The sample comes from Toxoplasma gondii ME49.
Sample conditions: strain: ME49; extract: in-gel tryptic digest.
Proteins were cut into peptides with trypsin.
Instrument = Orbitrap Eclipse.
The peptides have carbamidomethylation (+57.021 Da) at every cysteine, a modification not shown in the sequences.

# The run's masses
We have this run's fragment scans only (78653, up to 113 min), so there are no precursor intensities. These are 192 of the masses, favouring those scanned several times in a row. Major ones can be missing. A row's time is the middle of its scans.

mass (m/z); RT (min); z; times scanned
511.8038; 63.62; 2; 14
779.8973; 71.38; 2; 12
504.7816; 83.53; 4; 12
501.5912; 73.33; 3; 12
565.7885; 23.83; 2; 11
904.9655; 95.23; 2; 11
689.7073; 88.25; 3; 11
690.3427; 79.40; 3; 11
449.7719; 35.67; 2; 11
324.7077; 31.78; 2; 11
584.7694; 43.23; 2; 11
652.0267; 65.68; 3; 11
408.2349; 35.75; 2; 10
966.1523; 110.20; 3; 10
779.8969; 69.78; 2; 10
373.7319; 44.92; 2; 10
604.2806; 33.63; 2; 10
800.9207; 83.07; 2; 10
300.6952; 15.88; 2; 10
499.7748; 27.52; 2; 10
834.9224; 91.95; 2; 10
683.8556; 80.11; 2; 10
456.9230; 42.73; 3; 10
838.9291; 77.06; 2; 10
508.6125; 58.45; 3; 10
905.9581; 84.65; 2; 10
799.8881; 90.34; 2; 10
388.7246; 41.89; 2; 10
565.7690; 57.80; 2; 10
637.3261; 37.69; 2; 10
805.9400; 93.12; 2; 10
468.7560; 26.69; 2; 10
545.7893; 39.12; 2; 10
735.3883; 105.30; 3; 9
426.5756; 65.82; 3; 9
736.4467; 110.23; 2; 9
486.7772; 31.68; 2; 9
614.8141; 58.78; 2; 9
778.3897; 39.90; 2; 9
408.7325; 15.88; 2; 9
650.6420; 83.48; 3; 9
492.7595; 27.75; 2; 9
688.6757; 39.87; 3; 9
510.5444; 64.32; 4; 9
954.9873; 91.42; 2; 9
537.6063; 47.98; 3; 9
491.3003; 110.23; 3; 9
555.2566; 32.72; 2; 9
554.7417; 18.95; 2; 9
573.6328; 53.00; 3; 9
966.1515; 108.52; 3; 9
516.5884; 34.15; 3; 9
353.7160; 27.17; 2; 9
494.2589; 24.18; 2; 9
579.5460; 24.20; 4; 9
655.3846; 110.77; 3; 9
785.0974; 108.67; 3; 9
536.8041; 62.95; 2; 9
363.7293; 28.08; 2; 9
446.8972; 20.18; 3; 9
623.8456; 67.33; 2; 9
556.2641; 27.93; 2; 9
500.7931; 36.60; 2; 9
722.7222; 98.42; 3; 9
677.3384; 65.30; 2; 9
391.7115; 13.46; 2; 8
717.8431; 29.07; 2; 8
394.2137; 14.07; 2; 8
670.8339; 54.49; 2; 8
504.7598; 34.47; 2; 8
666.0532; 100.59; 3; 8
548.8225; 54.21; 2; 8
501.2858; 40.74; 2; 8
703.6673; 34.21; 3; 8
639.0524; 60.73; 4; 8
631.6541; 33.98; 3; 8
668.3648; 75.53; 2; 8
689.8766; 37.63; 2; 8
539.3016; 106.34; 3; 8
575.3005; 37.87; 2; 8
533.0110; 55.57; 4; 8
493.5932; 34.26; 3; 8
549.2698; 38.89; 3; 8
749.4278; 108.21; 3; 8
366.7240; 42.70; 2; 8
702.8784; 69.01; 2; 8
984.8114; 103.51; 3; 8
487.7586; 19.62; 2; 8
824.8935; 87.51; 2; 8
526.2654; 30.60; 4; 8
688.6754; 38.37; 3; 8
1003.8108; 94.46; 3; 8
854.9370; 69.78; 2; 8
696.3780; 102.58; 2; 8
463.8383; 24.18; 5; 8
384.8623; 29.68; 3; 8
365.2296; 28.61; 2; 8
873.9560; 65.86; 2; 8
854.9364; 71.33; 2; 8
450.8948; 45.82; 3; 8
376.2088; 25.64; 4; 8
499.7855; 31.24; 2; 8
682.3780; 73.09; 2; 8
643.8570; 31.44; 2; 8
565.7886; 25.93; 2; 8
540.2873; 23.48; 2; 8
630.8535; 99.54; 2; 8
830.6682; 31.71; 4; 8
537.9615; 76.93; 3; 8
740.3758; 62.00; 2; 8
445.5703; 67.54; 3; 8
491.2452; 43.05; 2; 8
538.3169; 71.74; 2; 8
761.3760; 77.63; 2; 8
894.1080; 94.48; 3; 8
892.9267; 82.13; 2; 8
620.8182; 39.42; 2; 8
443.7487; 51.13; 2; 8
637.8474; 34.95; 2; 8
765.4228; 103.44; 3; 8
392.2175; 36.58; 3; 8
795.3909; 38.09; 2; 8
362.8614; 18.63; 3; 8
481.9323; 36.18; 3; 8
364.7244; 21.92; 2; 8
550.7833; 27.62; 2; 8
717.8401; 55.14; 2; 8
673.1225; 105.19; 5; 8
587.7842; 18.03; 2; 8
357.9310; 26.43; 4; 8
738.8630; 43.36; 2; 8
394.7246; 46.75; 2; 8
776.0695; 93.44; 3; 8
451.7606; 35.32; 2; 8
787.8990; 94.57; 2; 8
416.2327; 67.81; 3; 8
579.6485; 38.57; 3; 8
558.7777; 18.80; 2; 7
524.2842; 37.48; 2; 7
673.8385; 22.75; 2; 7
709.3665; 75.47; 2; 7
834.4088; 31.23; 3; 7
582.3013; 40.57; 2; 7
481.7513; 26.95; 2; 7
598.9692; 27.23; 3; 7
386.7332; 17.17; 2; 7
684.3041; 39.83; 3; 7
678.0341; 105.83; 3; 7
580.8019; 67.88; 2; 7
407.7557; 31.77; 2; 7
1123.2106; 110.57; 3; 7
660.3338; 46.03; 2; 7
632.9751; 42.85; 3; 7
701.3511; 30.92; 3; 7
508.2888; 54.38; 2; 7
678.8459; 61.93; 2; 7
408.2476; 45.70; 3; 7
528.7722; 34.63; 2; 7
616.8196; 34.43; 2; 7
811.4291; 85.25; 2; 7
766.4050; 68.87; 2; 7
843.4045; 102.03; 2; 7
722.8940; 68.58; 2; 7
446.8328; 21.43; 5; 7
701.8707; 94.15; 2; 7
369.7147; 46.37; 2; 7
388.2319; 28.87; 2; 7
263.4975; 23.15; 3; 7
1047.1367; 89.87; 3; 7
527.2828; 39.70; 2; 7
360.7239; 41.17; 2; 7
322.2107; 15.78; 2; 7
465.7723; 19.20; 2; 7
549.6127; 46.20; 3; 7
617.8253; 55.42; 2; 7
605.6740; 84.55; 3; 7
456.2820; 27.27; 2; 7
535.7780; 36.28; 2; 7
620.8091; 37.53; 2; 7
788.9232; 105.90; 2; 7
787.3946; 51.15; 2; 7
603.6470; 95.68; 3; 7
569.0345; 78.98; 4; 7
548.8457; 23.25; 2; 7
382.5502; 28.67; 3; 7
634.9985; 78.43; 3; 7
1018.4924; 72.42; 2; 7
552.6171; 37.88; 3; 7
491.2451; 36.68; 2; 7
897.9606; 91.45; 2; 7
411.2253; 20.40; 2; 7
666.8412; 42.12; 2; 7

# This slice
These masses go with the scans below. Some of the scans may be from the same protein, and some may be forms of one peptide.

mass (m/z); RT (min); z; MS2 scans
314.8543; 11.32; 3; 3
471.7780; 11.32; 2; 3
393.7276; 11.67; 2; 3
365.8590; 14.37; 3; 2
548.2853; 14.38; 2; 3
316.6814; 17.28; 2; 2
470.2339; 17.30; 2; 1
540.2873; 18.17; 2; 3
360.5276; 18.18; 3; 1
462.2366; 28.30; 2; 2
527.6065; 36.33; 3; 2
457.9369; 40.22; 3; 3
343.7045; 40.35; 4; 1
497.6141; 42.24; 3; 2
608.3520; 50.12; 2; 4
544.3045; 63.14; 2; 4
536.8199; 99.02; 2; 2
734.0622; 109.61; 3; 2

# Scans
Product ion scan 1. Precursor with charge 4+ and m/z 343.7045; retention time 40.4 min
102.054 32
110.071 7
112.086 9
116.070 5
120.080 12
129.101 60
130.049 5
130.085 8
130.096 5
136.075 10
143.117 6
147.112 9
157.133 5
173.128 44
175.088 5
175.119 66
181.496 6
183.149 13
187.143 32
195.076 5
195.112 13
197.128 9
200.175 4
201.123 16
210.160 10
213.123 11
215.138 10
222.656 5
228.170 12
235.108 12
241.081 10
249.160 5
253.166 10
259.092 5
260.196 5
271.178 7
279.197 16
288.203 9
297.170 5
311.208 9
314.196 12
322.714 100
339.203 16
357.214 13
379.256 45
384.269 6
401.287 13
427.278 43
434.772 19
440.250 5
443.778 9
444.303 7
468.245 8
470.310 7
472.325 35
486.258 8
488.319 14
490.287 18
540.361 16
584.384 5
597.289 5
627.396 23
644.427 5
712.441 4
Interpretation: KVEEELSLLRR - 99%
Protein: Dense granule protein 3 (GRA3, B6KEU8)
Assignments:
102.05,E immonium
112.09,R-NH3 immonium
173.13,int(LS-CO)
175.12,y1
200.18,a2
201.12,int(LS)
210.16,b2-H2O
222.66,y3²⁺
228.17,b2
241.08,int(EE-H2O)
259.09,int(EE)
279.20,y4²⁺
314.20,y2-NH3
322.71,y5²⁺
339.20,y8³⁺
357.21,b3
379.26,y6²⁺
427.28,y3-NH3
434.77,y7-H2O²⁺
443.78,y7²⁺
444.30,y3
468.25,b4-H2O
470.31,int(SLLR)
486.26,b4
540.36,y4-NH3
597.29,b5-H2O
627.40,y5-NH3
644.43,y5

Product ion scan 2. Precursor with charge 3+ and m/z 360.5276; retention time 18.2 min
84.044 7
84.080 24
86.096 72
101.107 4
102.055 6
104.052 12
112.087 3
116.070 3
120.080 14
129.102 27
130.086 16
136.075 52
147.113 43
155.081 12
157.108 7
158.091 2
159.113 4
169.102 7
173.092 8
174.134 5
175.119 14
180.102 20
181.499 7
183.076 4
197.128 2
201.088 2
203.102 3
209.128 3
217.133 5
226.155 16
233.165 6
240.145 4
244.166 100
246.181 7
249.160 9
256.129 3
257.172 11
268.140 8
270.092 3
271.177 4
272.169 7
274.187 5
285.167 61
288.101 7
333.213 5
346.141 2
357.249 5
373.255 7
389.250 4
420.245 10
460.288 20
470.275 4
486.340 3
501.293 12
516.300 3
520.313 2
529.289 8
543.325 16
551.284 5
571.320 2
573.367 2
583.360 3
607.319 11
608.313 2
Interpretation: RQPFMSSVK - 99%
Protein: Dense granule protein 3 (GRA3, B6KEU8)
Assignments:
84.04,Q-NH3 immonium
84.08,K-NH3 immonium
101.11,K immonium
104.05,M immonium
112.09,R-NH3 immonium
120.08,F immonium
129.10,y1-H2O
130.09,y1-NH3
147.11,y1
246.18,y2
257.17,a2
268.14,b2-NH3
285.17,b2
333.21,y3
420.25,y4
501.29,a4
529.29,b4
551.28,y5

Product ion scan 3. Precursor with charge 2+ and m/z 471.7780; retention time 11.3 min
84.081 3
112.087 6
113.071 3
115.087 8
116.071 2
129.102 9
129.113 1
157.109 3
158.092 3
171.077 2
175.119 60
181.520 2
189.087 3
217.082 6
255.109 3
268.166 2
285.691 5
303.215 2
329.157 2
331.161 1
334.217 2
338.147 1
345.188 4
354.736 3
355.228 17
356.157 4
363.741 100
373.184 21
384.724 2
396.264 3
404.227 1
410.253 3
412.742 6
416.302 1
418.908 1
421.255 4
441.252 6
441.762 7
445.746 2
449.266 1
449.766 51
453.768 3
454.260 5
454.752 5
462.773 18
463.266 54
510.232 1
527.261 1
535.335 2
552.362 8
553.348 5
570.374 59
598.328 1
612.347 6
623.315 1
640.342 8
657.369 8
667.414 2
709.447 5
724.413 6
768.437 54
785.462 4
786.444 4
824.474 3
Interpretation: TDRPGLKR - 99%
Protein: Dense granule protein 3 (GRA3, B6KEU8)
Assignments:
84.08,K-NH3 immonium
112.09,R-NH3 immonium
129.11,R immonium
157.11,y1-H2O
158.09,y1-NH3
175.12,y1
189.09,a2
217.08,b2
268.17,int(PGL)
285.69,y5²⁺
303.22,y2
345.19,a3
355.23,y6-NH3²⁺
356.16,b3-NH3
363.74,y6²⁺
373.18,b3
384.72,b7²⁺
396.26,int(PGLK)
412.74,y7-NH3²⁺
416.30,y3
421.26,y7²⁺
462.77,p-H2O²⁺
463.27,p-NH3²⁺
510.23,b5-NH3
527.26,b5
553.35,y5-NH3
570.37,y5
612.35,a6
623.32,b6-NH3
640.34,b6
709.45,y6-NH3
768.44,b7
824.47,y7-NH3

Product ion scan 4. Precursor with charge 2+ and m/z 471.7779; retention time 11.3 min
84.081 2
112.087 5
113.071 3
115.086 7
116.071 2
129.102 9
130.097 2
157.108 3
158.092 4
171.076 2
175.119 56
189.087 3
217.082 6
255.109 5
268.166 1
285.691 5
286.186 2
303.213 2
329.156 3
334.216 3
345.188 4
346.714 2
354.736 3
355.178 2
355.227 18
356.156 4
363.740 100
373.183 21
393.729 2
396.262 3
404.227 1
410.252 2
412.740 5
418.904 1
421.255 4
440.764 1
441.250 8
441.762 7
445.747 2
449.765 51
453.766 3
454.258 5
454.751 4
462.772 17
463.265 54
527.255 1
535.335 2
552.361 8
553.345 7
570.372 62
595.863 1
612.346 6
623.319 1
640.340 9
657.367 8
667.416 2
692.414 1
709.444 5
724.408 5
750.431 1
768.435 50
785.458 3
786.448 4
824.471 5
Same precursor as scan 3 and at about the same time. Shared peaks include scan 3's b6, b7, y1, y2, y5, y5²⁺, y6²⁺ and y7²⁺.
Interpretation: TDRPGLKR - 99%
Protein: Dense granule protein 3 (GRA3, B6KEU8)
Assignments:
84.08,K-NH3 immonium
112.09,R-NH3 immonium
157.11,y1-H2O
158.09,y1-NH3
175.12,y1
189.09,a2
217.08,b2
268.17,int(PGL)
285.69,y5²⁺
286.19,y2-NH3
303.21,y2
345.19,a3
355.23,y6-NH3²⁺
356.16,b3-NH3
363.74,y6²⁺
373.18,b3
396.26,int(PGLK)
412.74,y7-NH3²⁺
421.26,y7²⁺
462.77,p-H2O²⁺
463.27,p-NH3²⁺
527.26,b5
553.35,y5-NH3
570.37,y5
612.35,a6
623.32,b6-NH3
640.34,b6
709.44,y6-NH3
750.43,b7-H2O
768.44,b7
824.47,y7-NH3

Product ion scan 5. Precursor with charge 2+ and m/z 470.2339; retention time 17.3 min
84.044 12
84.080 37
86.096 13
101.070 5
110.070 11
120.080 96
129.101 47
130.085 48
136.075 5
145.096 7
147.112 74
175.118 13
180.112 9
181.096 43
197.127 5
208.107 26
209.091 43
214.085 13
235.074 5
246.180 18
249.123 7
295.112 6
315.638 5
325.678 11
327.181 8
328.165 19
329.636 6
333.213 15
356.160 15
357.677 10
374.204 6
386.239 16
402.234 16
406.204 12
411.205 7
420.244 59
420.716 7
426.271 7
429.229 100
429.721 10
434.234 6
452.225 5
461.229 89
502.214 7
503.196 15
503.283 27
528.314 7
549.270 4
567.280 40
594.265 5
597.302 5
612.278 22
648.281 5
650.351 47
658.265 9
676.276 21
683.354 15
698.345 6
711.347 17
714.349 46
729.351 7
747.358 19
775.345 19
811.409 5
Compared with scan 2, this peptide measures about 140.11 Da lighter. Shared peaks include that scan's y1, y2, y3 and y4.
Interpretation: QPFM[Oxidation]SSVK - 99%
Protein: Dense granule protein 3 (GRA3, B6KEU8)
Assignments:
84.04,Q-NH3 immonium
84.08,K-NH3 immonium
101.07,a1
120.08,F immonium
129.10,y1-H2O
130.09,y1-NH3
147.11,y1
208.11,b2-H2O
209.09,b2-NH3
235.07,int(M[Oxidation]S)
246.18,y2
295.11,int(FM[Oxidation])
325.68,y6-CH4SO²⁺
333.21,y3
356.16,b3-NH3
357.68,y6²⁺
374.20,y7-CH4SO²⁺
402.23,y4-H2O
406.20,y7²⁺
420.24,y4
461.23,p-H2O²⁺
502.21,b4-H2O
503.20,b4-NH3
503.28,y5-CH4SO
549.27,y5-H2O
567.28,y5
650.35,y6-CH4SO
676.28,b6-H2O
714.35,y6
729.35,b7-CH4SO
775.35,b7-H2O
811.41,y7

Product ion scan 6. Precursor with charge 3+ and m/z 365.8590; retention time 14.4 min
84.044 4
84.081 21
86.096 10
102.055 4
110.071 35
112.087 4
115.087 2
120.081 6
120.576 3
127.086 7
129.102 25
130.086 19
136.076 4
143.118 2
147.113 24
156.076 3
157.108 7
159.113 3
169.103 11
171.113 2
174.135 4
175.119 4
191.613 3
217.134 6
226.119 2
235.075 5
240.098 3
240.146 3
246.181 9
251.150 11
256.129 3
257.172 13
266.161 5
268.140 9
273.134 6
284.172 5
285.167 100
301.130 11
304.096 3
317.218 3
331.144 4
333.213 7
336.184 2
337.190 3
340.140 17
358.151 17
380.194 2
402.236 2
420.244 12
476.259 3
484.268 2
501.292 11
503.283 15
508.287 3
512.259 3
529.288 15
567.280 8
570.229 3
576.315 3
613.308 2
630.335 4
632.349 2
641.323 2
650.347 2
Compared with scan 2, this peptide measures about 15.99 Da heavier. The peaks in common include that scan's b2, b4, y1, y2, y3 and y4. Moved by the same mass: scan 2's y5 to 567.28.
Interpretation: RQPFM[Oxidation]SSVK - 99%
Protein: Dense granule protein 3 (GRA3, B6KEU8)
Assignments:
84.04,Q-NH3 immonium
84.08,K-NH3 immonium
112.09,R-NH3 immonium
120.08,F immonium
129.10,y1-H2O
130.09,y1-NH3
147.11,y1
191.61,b3²⁺
226.12,int(QP)
235.08,int(M[Oxidation]S)
246.18,y2
257.17,a2
268.14,b2-NH3
285.17,b2
333.21,y3
402.24,y4-H2O
420.24,y4
501.29,a4
503.28,y5-CH4SO
512.26,b4-NH3
529.29,b4
567.28,y5
650.35,y6-CH4SO

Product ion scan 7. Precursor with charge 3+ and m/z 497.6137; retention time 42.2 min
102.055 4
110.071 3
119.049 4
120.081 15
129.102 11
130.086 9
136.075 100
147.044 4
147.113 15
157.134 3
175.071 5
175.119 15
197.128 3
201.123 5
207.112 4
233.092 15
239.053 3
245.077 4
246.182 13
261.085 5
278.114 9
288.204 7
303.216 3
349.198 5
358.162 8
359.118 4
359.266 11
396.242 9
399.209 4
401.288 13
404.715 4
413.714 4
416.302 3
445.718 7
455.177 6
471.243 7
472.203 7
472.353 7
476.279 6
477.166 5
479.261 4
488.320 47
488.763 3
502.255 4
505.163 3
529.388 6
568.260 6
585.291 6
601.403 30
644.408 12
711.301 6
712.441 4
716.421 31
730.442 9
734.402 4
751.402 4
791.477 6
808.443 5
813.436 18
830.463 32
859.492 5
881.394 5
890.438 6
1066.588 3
Interpretation: M[Oxidation]KKVEEELSLLR - 99%
Protein: Dense granule protein 3 (GRA3, B6KEU8)
Assignments:
102.06,E immonium
175.12,y1
288.20,y2
358.16,int(VEE)
401.29,y3
445.72,b7²⁺
476.28,p-CH4SO³⁺
488.32,y4
502.26,b8²⁺
601.40,y5
712.44,y6-H2O
730.44,y6
859.49,y7
890.44,b7
Further peaks fit a co-eluting peptide: YNDELLVK, 2+, precursor 497.27. Ions: y1 147.11, y2 246.18, b2 278.11, y3 359.27, y4 472.35, y6 716.42, y7 830.46

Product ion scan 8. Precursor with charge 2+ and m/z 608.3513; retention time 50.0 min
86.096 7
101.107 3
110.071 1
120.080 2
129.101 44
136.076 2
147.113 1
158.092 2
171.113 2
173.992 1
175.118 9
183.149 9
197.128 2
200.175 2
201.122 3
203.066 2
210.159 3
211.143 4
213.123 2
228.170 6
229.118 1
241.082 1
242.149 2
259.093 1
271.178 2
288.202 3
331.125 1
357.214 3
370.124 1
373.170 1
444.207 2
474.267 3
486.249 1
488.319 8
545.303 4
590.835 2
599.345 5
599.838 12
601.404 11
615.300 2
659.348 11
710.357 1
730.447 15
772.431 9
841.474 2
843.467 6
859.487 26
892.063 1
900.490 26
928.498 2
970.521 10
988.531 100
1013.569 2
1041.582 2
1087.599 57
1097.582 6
Compared with scan 1, the neutral mass is about 156.10 Da lighter. Shared peaks include that scan's b2, b3 and y1. Shifted by that mass: that scan's y3 to 288.20 (y2 here), y5 to 488.32 (y4 here).
Interpretation: KVEEELSLLR - 99%
Protein: Dense granule protein 3 (GRA3, B6KEU8)
Assignments:
86.10,L/I immonium
101.11,a1
158.09,y1-NH3
175.12,y1
200.18,a2
201.12,int(LS)
210.16,b2-H2O
211.14,b2-NH3
228.17,b2
229.12,int(VE)
241.08,int(EE-H2O)
259.09,int(EE)
271.18,y2-NH3
288.20,y2
357.21,b3
488.32,y4
599.35,p-H2O²⁺
599.84,p-NH3²⁺
601.40,y5
615.30,b5
730.45,y6
841.47,y7-H2O
859.49,y7
928.50,b8
970.52,y8-H2O
988.53,y8
1041.58,b9
1087.60,y9

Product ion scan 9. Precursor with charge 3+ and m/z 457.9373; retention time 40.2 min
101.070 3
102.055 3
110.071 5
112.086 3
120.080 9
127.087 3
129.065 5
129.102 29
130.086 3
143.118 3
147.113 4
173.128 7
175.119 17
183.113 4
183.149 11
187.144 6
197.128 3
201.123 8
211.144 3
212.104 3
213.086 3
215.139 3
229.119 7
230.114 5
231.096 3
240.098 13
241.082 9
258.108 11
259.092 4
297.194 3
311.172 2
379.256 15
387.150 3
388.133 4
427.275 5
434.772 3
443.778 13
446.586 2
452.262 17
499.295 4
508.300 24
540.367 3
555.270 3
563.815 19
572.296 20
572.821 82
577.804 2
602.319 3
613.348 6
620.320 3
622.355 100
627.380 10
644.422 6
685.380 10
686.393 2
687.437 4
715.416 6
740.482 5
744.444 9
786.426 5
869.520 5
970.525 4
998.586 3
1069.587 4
Same neutral mass as scan 1, in a different charge state and at about the same time. Shared peaks include scan 1's y1, y5, y6²⁺ and y7²⁺.
Interpretation: KVEEELSLLRR - 99%
Protein: Dense granule protein 3 (GRA3, B6KEU8)
Assignments:
102.06,E immonium
112.09,R-NH3 immonium
173.13,int(LS-CO)
175.12,y1
183.11,int(LS-H2O)
201.12,int(LS)
211.14,b2-NH3
229.12,int(VE)
231.10,int(EE-CO)
241.08,int(EE-H2O)
259.09,int(EE)
379.26,y6²⁺
388.13,int(EEE)
427.28,y3-NH3
434.77,y7-H2O²⁺
443.78,y7²⁺
452.26,p-NH3³⁺
499.30,y8-H2O²⁺
508.30,y8²⁺
540.37,y4-NH3
563.82,y9-H2O²⁺
572.82,y9²⁺
613.35,y10-H2O²⁺
622.36,y10²⁺
644.42,y5
740.48,y6-NH3
869.52,y7-NH3

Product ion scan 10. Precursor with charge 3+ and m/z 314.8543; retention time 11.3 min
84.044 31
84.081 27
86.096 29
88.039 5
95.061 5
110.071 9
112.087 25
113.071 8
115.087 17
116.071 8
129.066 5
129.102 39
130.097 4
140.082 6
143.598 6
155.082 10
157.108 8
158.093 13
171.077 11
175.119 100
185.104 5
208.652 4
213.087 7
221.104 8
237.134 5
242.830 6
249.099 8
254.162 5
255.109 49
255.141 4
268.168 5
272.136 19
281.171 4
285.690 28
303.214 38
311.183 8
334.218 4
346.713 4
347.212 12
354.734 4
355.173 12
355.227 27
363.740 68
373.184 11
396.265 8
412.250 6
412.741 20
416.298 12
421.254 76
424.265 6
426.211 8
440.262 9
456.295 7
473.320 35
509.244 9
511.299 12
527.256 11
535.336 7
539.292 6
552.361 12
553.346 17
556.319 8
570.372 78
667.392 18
The same neutral mass as scan 4, at another charge and at about the same time. Shared peaks include that scan's b3, b5, y1, y2, y5, y5²⁺, y6²⁺ and y7²⁺.
Interpretation: TDRPGLKR - 99%
Protein: Dense granule protein 3 (GRA3, B6KEU8)
Assignments:
84.08,K-NH3 immonium
86.10,L/I immonium
88.04,D immonium
112.09,R-NH3 immonium
143.60,y2-NH3²⁺
155.08,int(PG)
157.11,y1-H2O
158.09,y1-NH3
175.12,y1
208.65,y3²⁺
242.83,y6³⁺
254.16,int(RP)
268.17,int(PGL)
272.14,int(DR)
281.17,y7³⁺
285.69,y5²⁺
303.21,y2
311.18,int(RPG)
355.17,b3-H2O
355.23,y6-NH3²⁺
363.74,y6²⁺
373.18,b3
412.25,y7-H2O²⁺
412.74,y7-NH3²⁺
416.30,y3
421.25,y7²⁺
424.27,int(RPGL)
426.21,int(DRPG)
456.30,y4-NH3
473.32,y4
509.24,b5-H2O
527.26,b5
553.35,y5-NH3
570.37,y5

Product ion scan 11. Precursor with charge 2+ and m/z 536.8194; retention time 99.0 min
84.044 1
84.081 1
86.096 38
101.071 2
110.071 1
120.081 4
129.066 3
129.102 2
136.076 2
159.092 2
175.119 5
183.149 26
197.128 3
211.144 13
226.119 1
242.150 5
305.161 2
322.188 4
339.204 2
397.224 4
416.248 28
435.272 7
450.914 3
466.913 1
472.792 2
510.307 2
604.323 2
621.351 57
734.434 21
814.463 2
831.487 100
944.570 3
Interpretation: GALPIWLFR - 99%
Protein: Transmembrane protein (TGME49_251770, S8EPD3)
Assignments:
86.10,L/I immonium
101.07,a2
120.08,F immonium
129.07,b2
159.09,W immonium
175.12,y1
183.15,int(LP-CO)
211.14,int(LP)
242.15,b3
305.16,y2-NH3
322.19,y2
339.20,b4
397.22,int(PIW)
416.25,y6²⁺
435.27,y3
472.79,y7²⁺
510.31,int(LPIW)
604.32,y4-NH3
621.35,y4
734.43,y5
814.46,y6-NH3
831.49,y6
944.57,y7

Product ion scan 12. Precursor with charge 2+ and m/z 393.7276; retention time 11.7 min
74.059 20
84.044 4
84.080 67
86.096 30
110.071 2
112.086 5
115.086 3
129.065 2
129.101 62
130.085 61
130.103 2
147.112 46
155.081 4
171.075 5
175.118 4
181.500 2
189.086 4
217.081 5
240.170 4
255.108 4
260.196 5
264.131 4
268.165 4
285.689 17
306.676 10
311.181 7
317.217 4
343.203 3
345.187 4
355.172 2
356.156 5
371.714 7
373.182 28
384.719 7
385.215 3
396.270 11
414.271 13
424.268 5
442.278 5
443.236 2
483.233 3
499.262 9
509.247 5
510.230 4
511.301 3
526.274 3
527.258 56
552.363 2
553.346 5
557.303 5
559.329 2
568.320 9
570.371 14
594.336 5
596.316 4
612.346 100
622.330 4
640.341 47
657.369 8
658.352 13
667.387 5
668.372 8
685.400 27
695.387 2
Against scan 10, this peptide measures about 156.10 Da lighter. Recurring here: scan 10's b3 and b5. Shifted by that mass, divided by the ion's charge: that scan's y2 to 147.11 (y1 here), y3 to 260.20 (y2 here), y4 to 317.22 (y3 here), y5 to 414.27 (y4 here), y6²⁺ to 285.69 (y5²⁺ here).
Interpretation: TDRPGLK - 99%
Protein: Dense granule protein 3 (GRA3, B6KEU8)
Assignments:
74.06,a1
84.08,K-NH3 immonium
86.10,L/I immonium
112.09,R-NH3 immonium
129.10,y1-H2O
130.09,y1-NH3
130.10,y1-H2O M+1
147.11,y1
155.08,int(PG)
189.09,a2
217.08,b2
260.20,y2
264.13,b5²⁺
268.17,int(PGL)
285.69,y5²⁺
311.18,int(RPG)
317.22,y3
343.20,y6²⁺
345.19,a3
355.17,b3-H2O
356.16,b3-NH3
373.18,b3
384.72,p-H2O²⁺
385.22,p-NH3²⁺
414.27,y4
424.27,int(RPGL)
499.26,a5
509.25,b5-H2O
510.23,b5-NH3
527.26,b5
553.35,y5-NH3
570.37,y5
612.35,a6
622.33,b6-H2O
640.34,b6
667.39,y6-H2O
668.37,y6-NH3
685.40,y6

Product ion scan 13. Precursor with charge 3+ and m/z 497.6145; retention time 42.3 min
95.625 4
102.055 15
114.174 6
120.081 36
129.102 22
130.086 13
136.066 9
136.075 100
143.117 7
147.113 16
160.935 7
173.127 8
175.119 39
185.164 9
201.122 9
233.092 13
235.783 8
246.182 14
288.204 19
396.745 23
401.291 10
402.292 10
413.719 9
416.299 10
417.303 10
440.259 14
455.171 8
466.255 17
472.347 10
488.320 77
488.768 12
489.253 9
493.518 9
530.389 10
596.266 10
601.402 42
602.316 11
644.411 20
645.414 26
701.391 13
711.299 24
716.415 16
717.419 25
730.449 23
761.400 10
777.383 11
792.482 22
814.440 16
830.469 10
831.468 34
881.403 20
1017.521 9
Same precursor as scan 7 and at about the same time. Recurring here: that scan's y1, y2, y3, y4, y5 and y6.
Interpretation: M[Oxidation]KKVEEELSLLR - 99%
Protein: Dense granule protein 3 (GRA3, B6KEU8)
Assignments:
102.06,E immonium
175.12,y1
288.20,y2
401.29,y3
488.32,y4
601.40,y5
602.32,b10²⁺
730.45,y6
761.40,b6

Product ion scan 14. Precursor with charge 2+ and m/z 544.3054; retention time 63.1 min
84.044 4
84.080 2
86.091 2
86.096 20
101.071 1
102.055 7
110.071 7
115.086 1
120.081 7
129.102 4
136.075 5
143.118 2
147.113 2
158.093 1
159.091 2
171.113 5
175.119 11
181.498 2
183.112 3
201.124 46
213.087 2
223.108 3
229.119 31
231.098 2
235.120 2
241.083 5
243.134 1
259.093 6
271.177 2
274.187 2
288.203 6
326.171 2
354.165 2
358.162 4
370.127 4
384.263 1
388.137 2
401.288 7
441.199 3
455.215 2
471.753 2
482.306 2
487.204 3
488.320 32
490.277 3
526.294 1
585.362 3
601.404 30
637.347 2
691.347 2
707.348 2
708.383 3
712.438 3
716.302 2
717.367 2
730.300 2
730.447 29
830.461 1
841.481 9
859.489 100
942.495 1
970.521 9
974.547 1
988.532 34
Compared with scan 8, this peptide measures about 128.09 Da lighter. The peaks in common include that scan's y1, y2, y4, y5, y6, y7 and y8. Moved by the same mass: that scan's b3 to 229.12 (b2 here), b5 to 487.20 (b4 here).
Interpretation: VEEELSLLR - 99%
Protein: Dense granule protein 3 (GRA3, B6KEU8)
Assignments:
84.04,E-H2O immonium
86.10,L/I immonium
102.06,E immonium
158.09,y1-NH3
175.12,y1
201.12,a2
229.12,b2
231.10,int(EE-CO)
241.08,int(EE-H2O)
243.13,int(EL)
259.09,int(EE)
271.18,y2-NH3
288.20,y2
358.16,b3
370.13,int(EEE-H2O)
384.26,y3-NH3
388.14,int(EEE)
401.29,y3
487.20,b4
488.32,y4
601.40,y5
712.44,y6-H2O
730.45,y6
841.48,y7-H2O
859.49,y7
970.52,y8-H2O
988.53,y8

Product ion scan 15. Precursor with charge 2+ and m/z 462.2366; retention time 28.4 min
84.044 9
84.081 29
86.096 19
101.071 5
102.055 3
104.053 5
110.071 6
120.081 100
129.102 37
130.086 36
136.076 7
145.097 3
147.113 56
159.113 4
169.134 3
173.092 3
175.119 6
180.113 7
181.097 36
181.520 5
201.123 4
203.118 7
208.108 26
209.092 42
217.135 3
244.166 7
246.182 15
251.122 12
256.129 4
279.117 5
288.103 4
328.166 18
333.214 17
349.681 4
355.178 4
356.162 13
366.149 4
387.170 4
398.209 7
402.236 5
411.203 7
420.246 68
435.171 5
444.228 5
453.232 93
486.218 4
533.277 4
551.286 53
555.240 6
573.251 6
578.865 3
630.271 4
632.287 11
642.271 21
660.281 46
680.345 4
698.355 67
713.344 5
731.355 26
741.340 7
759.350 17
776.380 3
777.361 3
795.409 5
Against scan 5, this peptide measures about 15.99 Da lighter. The peaks in common include scan 5's y1, y2, y3 and y4. Moved by the same mass, divided by the ion's charge: scan 5's y5 to 551.29, y6 to 698.36, y6²⁺ to 349.68, y7 to 795.41, y7²⁺ to 398.21.
Interpretation: QPFMSSVK - 99%
Protein: Dense granule protein 3 (GRA3, B6KEU8)
Assignments:
84.04,Q-NH3 immonium
84.08,K-NH3 immonium
101.07,a1
104.05,M immonium
120.08,F immonium
129.10,y1-H2O
130.09,y1-NH3
147.11,y1
208.11,b2-H2O
209.09,b2-NH3
246.18,y2
251.12,int(FM-CO)
279.12,int(FM)
333.21,y3
349.68,y6²⁺
355.18,b3-H2O
356.16,b3-NH3
366.15,int(FMS)
398.21,y7²⁺
402.24,y4-H2O
420.25,y4
453.23,p-H2O²⁺
486.22,b4-H2O
533.28,y5-H2O
551.29,y5
573.25,b5-H2O
660.28,b6-H2O
680.35,y6-H2O
698.36,y6
759.35,b7-H2O
777.36,b7
795.41,y7

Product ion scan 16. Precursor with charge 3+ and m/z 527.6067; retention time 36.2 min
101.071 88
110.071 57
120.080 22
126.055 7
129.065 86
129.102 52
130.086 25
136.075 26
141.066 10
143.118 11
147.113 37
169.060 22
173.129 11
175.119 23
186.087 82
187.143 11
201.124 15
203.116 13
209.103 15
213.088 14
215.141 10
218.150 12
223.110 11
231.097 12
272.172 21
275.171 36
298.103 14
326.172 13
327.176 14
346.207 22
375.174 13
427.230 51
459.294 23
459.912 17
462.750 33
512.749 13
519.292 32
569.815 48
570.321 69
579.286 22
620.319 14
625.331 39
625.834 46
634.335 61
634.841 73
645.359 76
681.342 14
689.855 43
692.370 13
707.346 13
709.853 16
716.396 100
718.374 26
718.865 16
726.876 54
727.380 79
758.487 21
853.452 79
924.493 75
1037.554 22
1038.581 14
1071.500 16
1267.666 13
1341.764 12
Interpretation: GAGQETLAHAGELAGAK - 99%
Protein: Transmembrane protein (TGME49_251770, S8EPD3)
Assignments:
101.07,a2
110.07,H immonium
129.07,b2
129.10,y1-H2O
130.09,y1-NH3
147.11,y1
186.09,b3
187.14,int(TL-CO)
201.12,y2-NH3
209.10,int(AH)
213.09,int(ET-H2O)
215.14,int(TL)
218.15,y2
231.10,int(ET)
275.17,y3
346.21,y4
427.23,y9²⁺
459.29,y5
462.75,y10²⁺
519.29,y11²⁺
569.82,y12²⁺
570.32,y6-H2O
625.33,y13-H2O²⁺
625.83,y13-H2O²⁺ M+1
634.34,y13²⁺
634.84,y13²⁺ M+1
645.36,y7
689.86,y14-NH3²⁺
716.40,y8
726.88,y15²⁺
727.38,y15²⁺ M+1
853.45,y9
924.49,y10
1267.67,y13

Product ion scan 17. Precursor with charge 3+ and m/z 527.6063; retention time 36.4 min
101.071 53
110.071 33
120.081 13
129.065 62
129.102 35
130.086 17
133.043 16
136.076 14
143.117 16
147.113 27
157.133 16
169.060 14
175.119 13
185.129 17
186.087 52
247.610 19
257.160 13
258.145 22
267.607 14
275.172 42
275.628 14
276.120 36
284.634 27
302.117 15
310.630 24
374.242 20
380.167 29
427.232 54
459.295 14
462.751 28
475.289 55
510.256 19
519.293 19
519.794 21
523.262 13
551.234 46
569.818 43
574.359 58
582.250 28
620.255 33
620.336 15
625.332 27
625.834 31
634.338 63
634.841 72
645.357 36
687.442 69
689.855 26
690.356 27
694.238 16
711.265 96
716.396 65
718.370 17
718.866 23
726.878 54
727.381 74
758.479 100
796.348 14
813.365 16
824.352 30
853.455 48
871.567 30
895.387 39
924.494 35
The same precursor as scan 16 and at about the same time. Recurring here: scan 16's y9, y9²⁺, y10, y10²⁺, y11²⁺, y12²⁺, y13²⁺ and y15²⁺.
Interpretation: GAGQETLAHAGELAGAK - 99%
Protein: Transmembrane protein (TGME49_251770, S8EPD3)
Assignments:
101.07,a2
110.07,H immonium
129.07,b2
129.10,y1-H2O
130.09,y1-NH3
147.11,y1
157.13,int(LA-CO)
185.13,int(LA)
186.09,b3
257.16,y3-H2O
258.15,y3-NH3
275.17,y3
427.23,y9²⁺
459.30,y5
462.75,y10²⁺
519.29,y11²⁺
519.79,y11²⁺ M+1
569.82,y12²⁺
625.33,y13-H2O²⁺
625.83,y13-H2O²⁺ M+1
634.34,y13²⁺
634.84,y13²⁺ M+1
645.36,y7
689.86,y14-NH3²⁺
690.36,y14-NH3²⁺ M+1
716.40,y8
718.37,y15-NH3²⁺
718.87,y15-NH3²⁺ M+1
726.88,y15²⁺
727.38,y15²⁺ M+1
853.46,y9
924.49,y10
Further peaks fit a co-eluting peptide: HGANNGCIALVTVQK, 3+, precursor 527.94. Ions: y3 374.24, b4 380.17, y4 475.29, b6 551.23, y5 574.36, y6 687.44, b7 711.27, y7 758.48, b8 824.35, y8 871.57, b9 895.39

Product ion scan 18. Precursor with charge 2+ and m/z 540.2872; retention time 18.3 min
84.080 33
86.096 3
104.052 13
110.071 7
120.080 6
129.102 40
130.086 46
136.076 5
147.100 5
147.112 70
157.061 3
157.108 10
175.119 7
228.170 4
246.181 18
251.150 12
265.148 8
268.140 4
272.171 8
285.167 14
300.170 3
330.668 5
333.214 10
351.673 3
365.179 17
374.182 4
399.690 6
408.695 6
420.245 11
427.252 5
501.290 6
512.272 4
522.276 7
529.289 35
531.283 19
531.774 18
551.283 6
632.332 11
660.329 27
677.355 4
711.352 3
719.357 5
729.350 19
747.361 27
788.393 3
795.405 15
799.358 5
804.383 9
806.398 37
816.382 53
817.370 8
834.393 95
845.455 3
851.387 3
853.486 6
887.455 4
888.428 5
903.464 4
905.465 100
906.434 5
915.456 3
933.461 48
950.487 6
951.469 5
Same neutral mass as scan 2, at another charge and at about the same time. Recurring here: that scan's b2, b4, y1, y2, y3, y4 and y5.
Interpretation: RQPFMSSVK - 99%
Protein: Dense granule protein 3 (GRA3, B6KEU8)
Assignments:
84.08,K-NH3 immonium
104.05,M immonium
120.08,F immonium
129.10,y1-H2O
130.09,y1-NH3
147.11,y1
228.17,y2-H2O
246.18,y2
265.15,b4²⁺
268.14,b2-NH3
285.17,b2
330.67,b5²⁺
333.21,y3
365.18,b6-H2O²⁺
374.18,b6²⁺
408.70,b7-H2O²⁺
420.25,y4
501.29,a4
529.29,b4
531.28,p-H2O²⁺
531.77,p-NH3²⁺
551.28,y5
632.33,a5
660.33,b5
729.35,b6-H2O
747.36,b6
795.41,y7
806.40,a7
816.38,b7-H2O
817.37,b7-NH3
834.39,b7
905.47,a8
906.43,y8-NH3
915.46,b8-H2O
933.46,b8

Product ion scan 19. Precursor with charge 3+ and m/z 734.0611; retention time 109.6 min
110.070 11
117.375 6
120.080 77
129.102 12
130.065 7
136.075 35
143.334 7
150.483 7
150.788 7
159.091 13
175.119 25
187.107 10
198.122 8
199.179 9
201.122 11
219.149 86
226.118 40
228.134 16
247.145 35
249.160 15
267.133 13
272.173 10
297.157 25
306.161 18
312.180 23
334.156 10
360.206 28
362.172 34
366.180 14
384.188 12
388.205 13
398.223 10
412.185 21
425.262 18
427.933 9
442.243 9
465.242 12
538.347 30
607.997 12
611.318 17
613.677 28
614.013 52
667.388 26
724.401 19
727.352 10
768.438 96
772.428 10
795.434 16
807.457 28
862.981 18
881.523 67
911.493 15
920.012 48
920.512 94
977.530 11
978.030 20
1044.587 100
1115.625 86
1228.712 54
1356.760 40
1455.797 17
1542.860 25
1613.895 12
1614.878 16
Interpretation: VFDPQASVQLAYITELLHR - 99%
Protein: Transmembrane protein (TGME49_251770, S8EPD3)
Assignments:
110.07,H immonium
120.08,F immonium
136.08,Y immonium
175.12,y1
187.11,int(SV)
198.12,int(PQ-CO)
219.15,a2
226.12,int(PQ)
228.13,int(VQ)
247.15,b2
297.16,int(PQA)
312.18,y2
362.17,b3
384.19,int(PQAS)
412.19,int(DPQA)
425.26,y3
538.35,y4
611.32,int(PQASVQ)
613.68,y16³⁺
614.01,y16³⁺ M+1
667.39,y5
727.35,b7-H2O
768.44,y6
807.46,y14²⁺
862.98,y15-NH3²⁺
881.52,y7
911.49,y16-NH3²⁺
920.01,y16²⁺
920.51,y16²⁺ M+1
977.53,y17²⁺
978.03,y17²⁺ M+1
1044.59,y8
1115.63,y9
1228.71,y10
1356.76,y11
1542.86,y13
1613.90,y14

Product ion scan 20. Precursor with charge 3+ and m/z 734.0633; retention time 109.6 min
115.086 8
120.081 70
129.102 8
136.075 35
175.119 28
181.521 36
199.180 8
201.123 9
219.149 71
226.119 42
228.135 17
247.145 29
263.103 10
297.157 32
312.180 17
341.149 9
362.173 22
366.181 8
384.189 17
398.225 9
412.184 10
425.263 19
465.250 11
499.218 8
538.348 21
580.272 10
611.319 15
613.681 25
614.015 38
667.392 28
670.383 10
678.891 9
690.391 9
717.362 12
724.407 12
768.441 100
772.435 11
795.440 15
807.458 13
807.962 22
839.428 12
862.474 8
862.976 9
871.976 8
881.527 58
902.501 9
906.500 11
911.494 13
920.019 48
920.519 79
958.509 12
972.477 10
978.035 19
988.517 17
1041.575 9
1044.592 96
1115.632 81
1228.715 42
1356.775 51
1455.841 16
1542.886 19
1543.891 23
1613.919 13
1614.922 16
The same precursor as scan 19 and at about the same time. The peaks in common include that scan's y9, y10, y11, y13, y14, y14²⁺, y16²⁺ and y16³⁺.
Interpretation: VFDPQASVQLAYITELLHR - 99%
Protein: Transmembrane protein (TGME49_251770, S8EPD3)
Assignments:
120.08,F immonium
136.08,Y immonium
175.12,y1
219.15,a2
226.12,int(PQ)
228.14,int(VQ)
247.15,b2
263.10,int(FD)
297.16,int(PQA)
312.18,y2
341.15,int(DPQ)
362.17,b3
384.19,int(PQAS)
412.18,int(DPQA)
425.26,y3
538.35,y4
611.32,int(PQASVQ)
613.68,y16³⁺
614.02,y16³⁺ M+1
667.39,y5
670.38,y11-NH3²⁺
678.89,y11²⁺
768.44,y6
807.46,y14²⁺
807.96,y14²⁺ M+1
862.47,y15-H2O²⁺
862.98,y15-NH3²⁺
881.53,y7
911.49,y16-NH3²⁺
920.02,y16²⁺
920.52,y16²⁺ M+1
972.48,b9
1044.59,y8
1115.63,y9
1228.72,y10
1356.78,y11
1455.84,y12
1542.89,y13
1543.89,y13 M+1
1613.92,y14
1614.92,y14 M+1

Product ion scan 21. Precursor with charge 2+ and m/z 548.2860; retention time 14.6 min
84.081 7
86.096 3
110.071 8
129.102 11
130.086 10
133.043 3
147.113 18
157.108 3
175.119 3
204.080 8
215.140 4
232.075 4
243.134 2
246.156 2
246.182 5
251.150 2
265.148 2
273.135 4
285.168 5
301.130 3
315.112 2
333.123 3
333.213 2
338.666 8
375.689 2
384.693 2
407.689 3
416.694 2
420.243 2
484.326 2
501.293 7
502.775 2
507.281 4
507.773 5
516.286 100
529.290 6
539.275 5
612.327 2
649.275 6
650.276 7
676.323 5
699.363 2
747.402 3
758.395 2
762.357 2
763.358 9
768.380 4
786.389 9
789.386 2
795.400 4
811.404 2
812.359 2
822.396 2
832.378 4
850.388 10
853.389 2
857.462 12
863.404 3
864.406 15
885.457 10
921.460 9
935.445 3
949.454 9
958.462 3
The same neutral mass as scan 6, at another charge and at about the same time. The peaks in common include scan 6's b2, b4, y1, y2, y3 and y4.
Interpretation: RQPFM[Oxidation]SSVK - 99%
Protein: Dense granule protein 3 (GRA3, B6KEU8)
Assignments:
84.08,K-NH3 immonium
129.10,y1-H2O
130.09,y1-NH3
147.11,y1
246.18,y2
265.15,b4²⁺
285.17,b2
333.21,y3
338.67,b5²⁺
416.69,b7-H2O²⁺
420.24,y4
501.29,a4
516.29,p-CH4SO²⁺
529.29,b4
539.28,p-H2O²⁺
612.33,b5-CH4SO
676.32,b5
699.36,b6-CH4SO
747.40,y7-CH4SO
763.36,b6
786.39,b7-CH4SO
811.40,y7
822.40,a7
832.38,b7-H2O
850.39,b7
885.46,b8-CH4SO
921.46,a8
949.45,b8
Further peaks fit a co-eluting peptide: CATLCNEAR, 2+, precursor 547.74. Ions: y1 175.12, b2 232.08, y2 246.16, b3 333.12, y5 649.28, y6 762.36, y7 863.40

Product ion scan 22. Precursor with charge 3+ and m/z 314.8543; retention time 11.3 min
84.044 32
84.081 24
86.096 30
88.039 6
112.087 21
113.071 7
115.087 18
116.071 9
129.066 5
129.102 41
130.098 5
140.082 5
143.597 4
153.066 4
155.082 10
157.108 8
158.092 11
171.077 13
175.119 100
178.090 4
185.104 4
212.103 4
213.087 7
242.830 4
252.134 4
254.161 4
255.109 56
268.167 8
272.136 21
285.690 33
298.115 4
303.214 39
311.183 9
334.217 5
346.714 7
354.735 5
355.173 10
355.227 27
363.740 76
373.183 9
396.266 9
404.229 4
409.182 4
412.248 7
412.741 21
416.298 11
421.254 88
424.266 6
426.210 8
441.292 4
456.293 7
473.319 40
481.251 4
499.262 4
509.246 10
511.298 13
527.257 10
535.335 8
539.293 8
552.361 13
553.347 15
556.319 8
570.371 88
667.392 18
The same precursor as scan 10 and at about the same time. Recurring here: that scan's y2, y3, y4, y5, y5²⁺, y6²⁺, y6³⁺ and y7²⁺.
Interpretation: TDRPGLKR - 99%
Protein: Dense granule protein 3 (GRA3, B6KEU8)
Assignments:
84.08,K-NH3 immonium
86.10,L/I immonium
88.04,D immonium
112.09,R-NH3 immonium
143.60,y2-NH3²⁺
155.08,int(PG)
157.11,y1-H2O
158.09,y1-NH3
175.12,y1
178.09,b3-H2O²⁺
242.83,y6³⁺
254.16,int(RP)
268.17,int(PGL)
272.14,int(DR)
285.69,y5²⁺
303.21,y2
311.18,int(RPG)
355.17,b3-H2O
355.23,y6-NH3²⁺
363.74,y6²⁺
373.18,b3
412.25,y7-H2O²⁺
412.74,y7-NH3²⁺
416.30,y3
421.25,y7²⁺
424.27,int(RPGL)
426.21,int(DRPG)
456.29,y4-NH3
473.32,y4
499.26,a5
509.25,b5-H2O
527.26,b5
553.35,y5-NH3
570.37,y5

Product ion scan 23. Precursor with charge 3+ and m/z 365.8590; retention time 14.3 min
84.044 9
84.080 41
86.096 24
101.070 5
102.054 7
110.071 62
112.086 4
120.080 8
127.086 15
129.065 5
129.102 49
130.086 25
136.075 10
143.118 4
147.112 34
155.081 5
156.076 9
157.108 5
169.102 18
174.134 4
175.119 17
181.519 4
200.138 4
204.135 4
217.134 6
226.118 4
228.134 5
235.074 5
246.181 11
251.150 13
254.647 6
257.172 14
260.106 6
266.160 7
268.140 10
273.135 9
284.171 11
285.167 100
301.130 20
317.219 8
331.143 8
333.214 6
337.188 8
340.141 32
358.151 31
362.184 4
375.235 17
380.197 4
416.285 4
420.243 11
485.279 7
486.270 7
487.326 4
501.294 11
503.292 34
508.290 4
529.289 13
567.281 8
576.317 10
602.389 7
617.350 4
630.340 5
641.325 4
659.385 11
Same precursor as scan 6 and at about the same time. Recurring here: that scan's b2, b4, y1, y2, y3, y4 and y5.
Interpretation: RQPFM[Oxidation]SSVK - 99%
Protein: Dense granule protein 3 (GRA3, B6KEU8)
Assignments:
84.04,Q-NH3 immonium
84.08,K-NH3 immonium
101.07,Q immonium
112.09,R-NH3 immonium
120.08,F immonium
129.10,y1-H2O
130.09,y1-NH3
147.11,y1
246.18,y2
257.17,a2
268.14,b2-NH3
285.17,b2
333.21,y3
420.24,y4
501.29,a4
529.29,b4
567.28,y5

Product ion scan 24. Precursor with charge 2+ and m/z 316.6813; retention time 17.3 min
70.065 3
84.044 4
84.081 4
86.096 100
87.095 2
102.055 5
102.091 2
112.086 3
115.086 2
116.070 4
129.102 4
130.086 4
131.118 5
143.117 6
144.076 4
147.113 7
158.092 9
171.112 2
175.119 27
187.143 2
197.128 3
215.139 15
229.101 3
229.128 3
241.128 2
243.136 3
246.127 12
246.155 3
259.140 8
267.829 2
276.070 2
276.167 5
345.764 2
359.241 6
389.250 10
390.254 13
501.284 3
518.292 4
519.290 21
Interpretation: no confident match

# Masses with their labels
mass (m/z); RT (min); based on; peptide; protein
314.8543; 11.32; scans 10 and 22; TDRPGLKR; GRA3
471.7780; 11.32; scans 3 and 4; TDRPGLKR; GRA3
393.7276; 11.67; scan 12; TDRPGLK; GRA3
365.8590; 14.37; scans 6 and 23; RQPFM[Oxidation]SSVK; GRA3
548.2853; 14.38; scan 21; RQPFM[Oxidation]SSVK; GRA3
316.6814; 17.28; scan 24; no label; -
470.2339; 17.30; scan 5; QPFM[Oxidation]SSVK; GRA3
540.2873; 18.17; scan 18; RQPFMSSVK; GRA3
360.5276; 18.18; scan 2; RQPFMSSVK; GRA3
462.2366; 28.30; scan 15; QPFMSSVK; GRA3
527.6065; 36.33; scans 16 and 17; GAGQETLAHAGELAGAK; Transmembrane protein (S8EPD3)
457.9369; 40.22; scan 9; KVEEELSLLRR; GRA3
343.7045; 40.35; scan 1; KVEEELSLLRR; GRA3
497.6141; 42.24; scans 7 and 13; M[Oxidation]KKVEEELSLLR; GRA3
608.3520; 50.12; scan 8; KVEEELSLLR; GRA3
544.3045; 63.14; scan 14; VEEELSLLR; GRA3
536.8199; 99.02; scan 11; GALPIWLFR; Transmembrane protein (S8EPD3)
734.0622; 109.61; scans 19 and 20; VFDPQASVQLAYITELLHR; Transmembrane protein (S8EPD3)

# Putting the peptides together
- Scans 1, 2, 3, 4, 5, 6, 7, 8, 9, 10, 12, 13, 14, 15, 18, 21, 22 and 23: 8 peptides of Dense granule protein 3 (GRA3, B6KEU8). These scans cover residues 112-124, 130-137 and 192-200 of its 222 residues.
- Scans 11, 16, 17, 19 and 20: 3 peptides of Transmembrane protein (TGME49_251770, S8EPD3). These scans cover residues 195-213, 724-732 and 1219-1235 of its 1265 residues.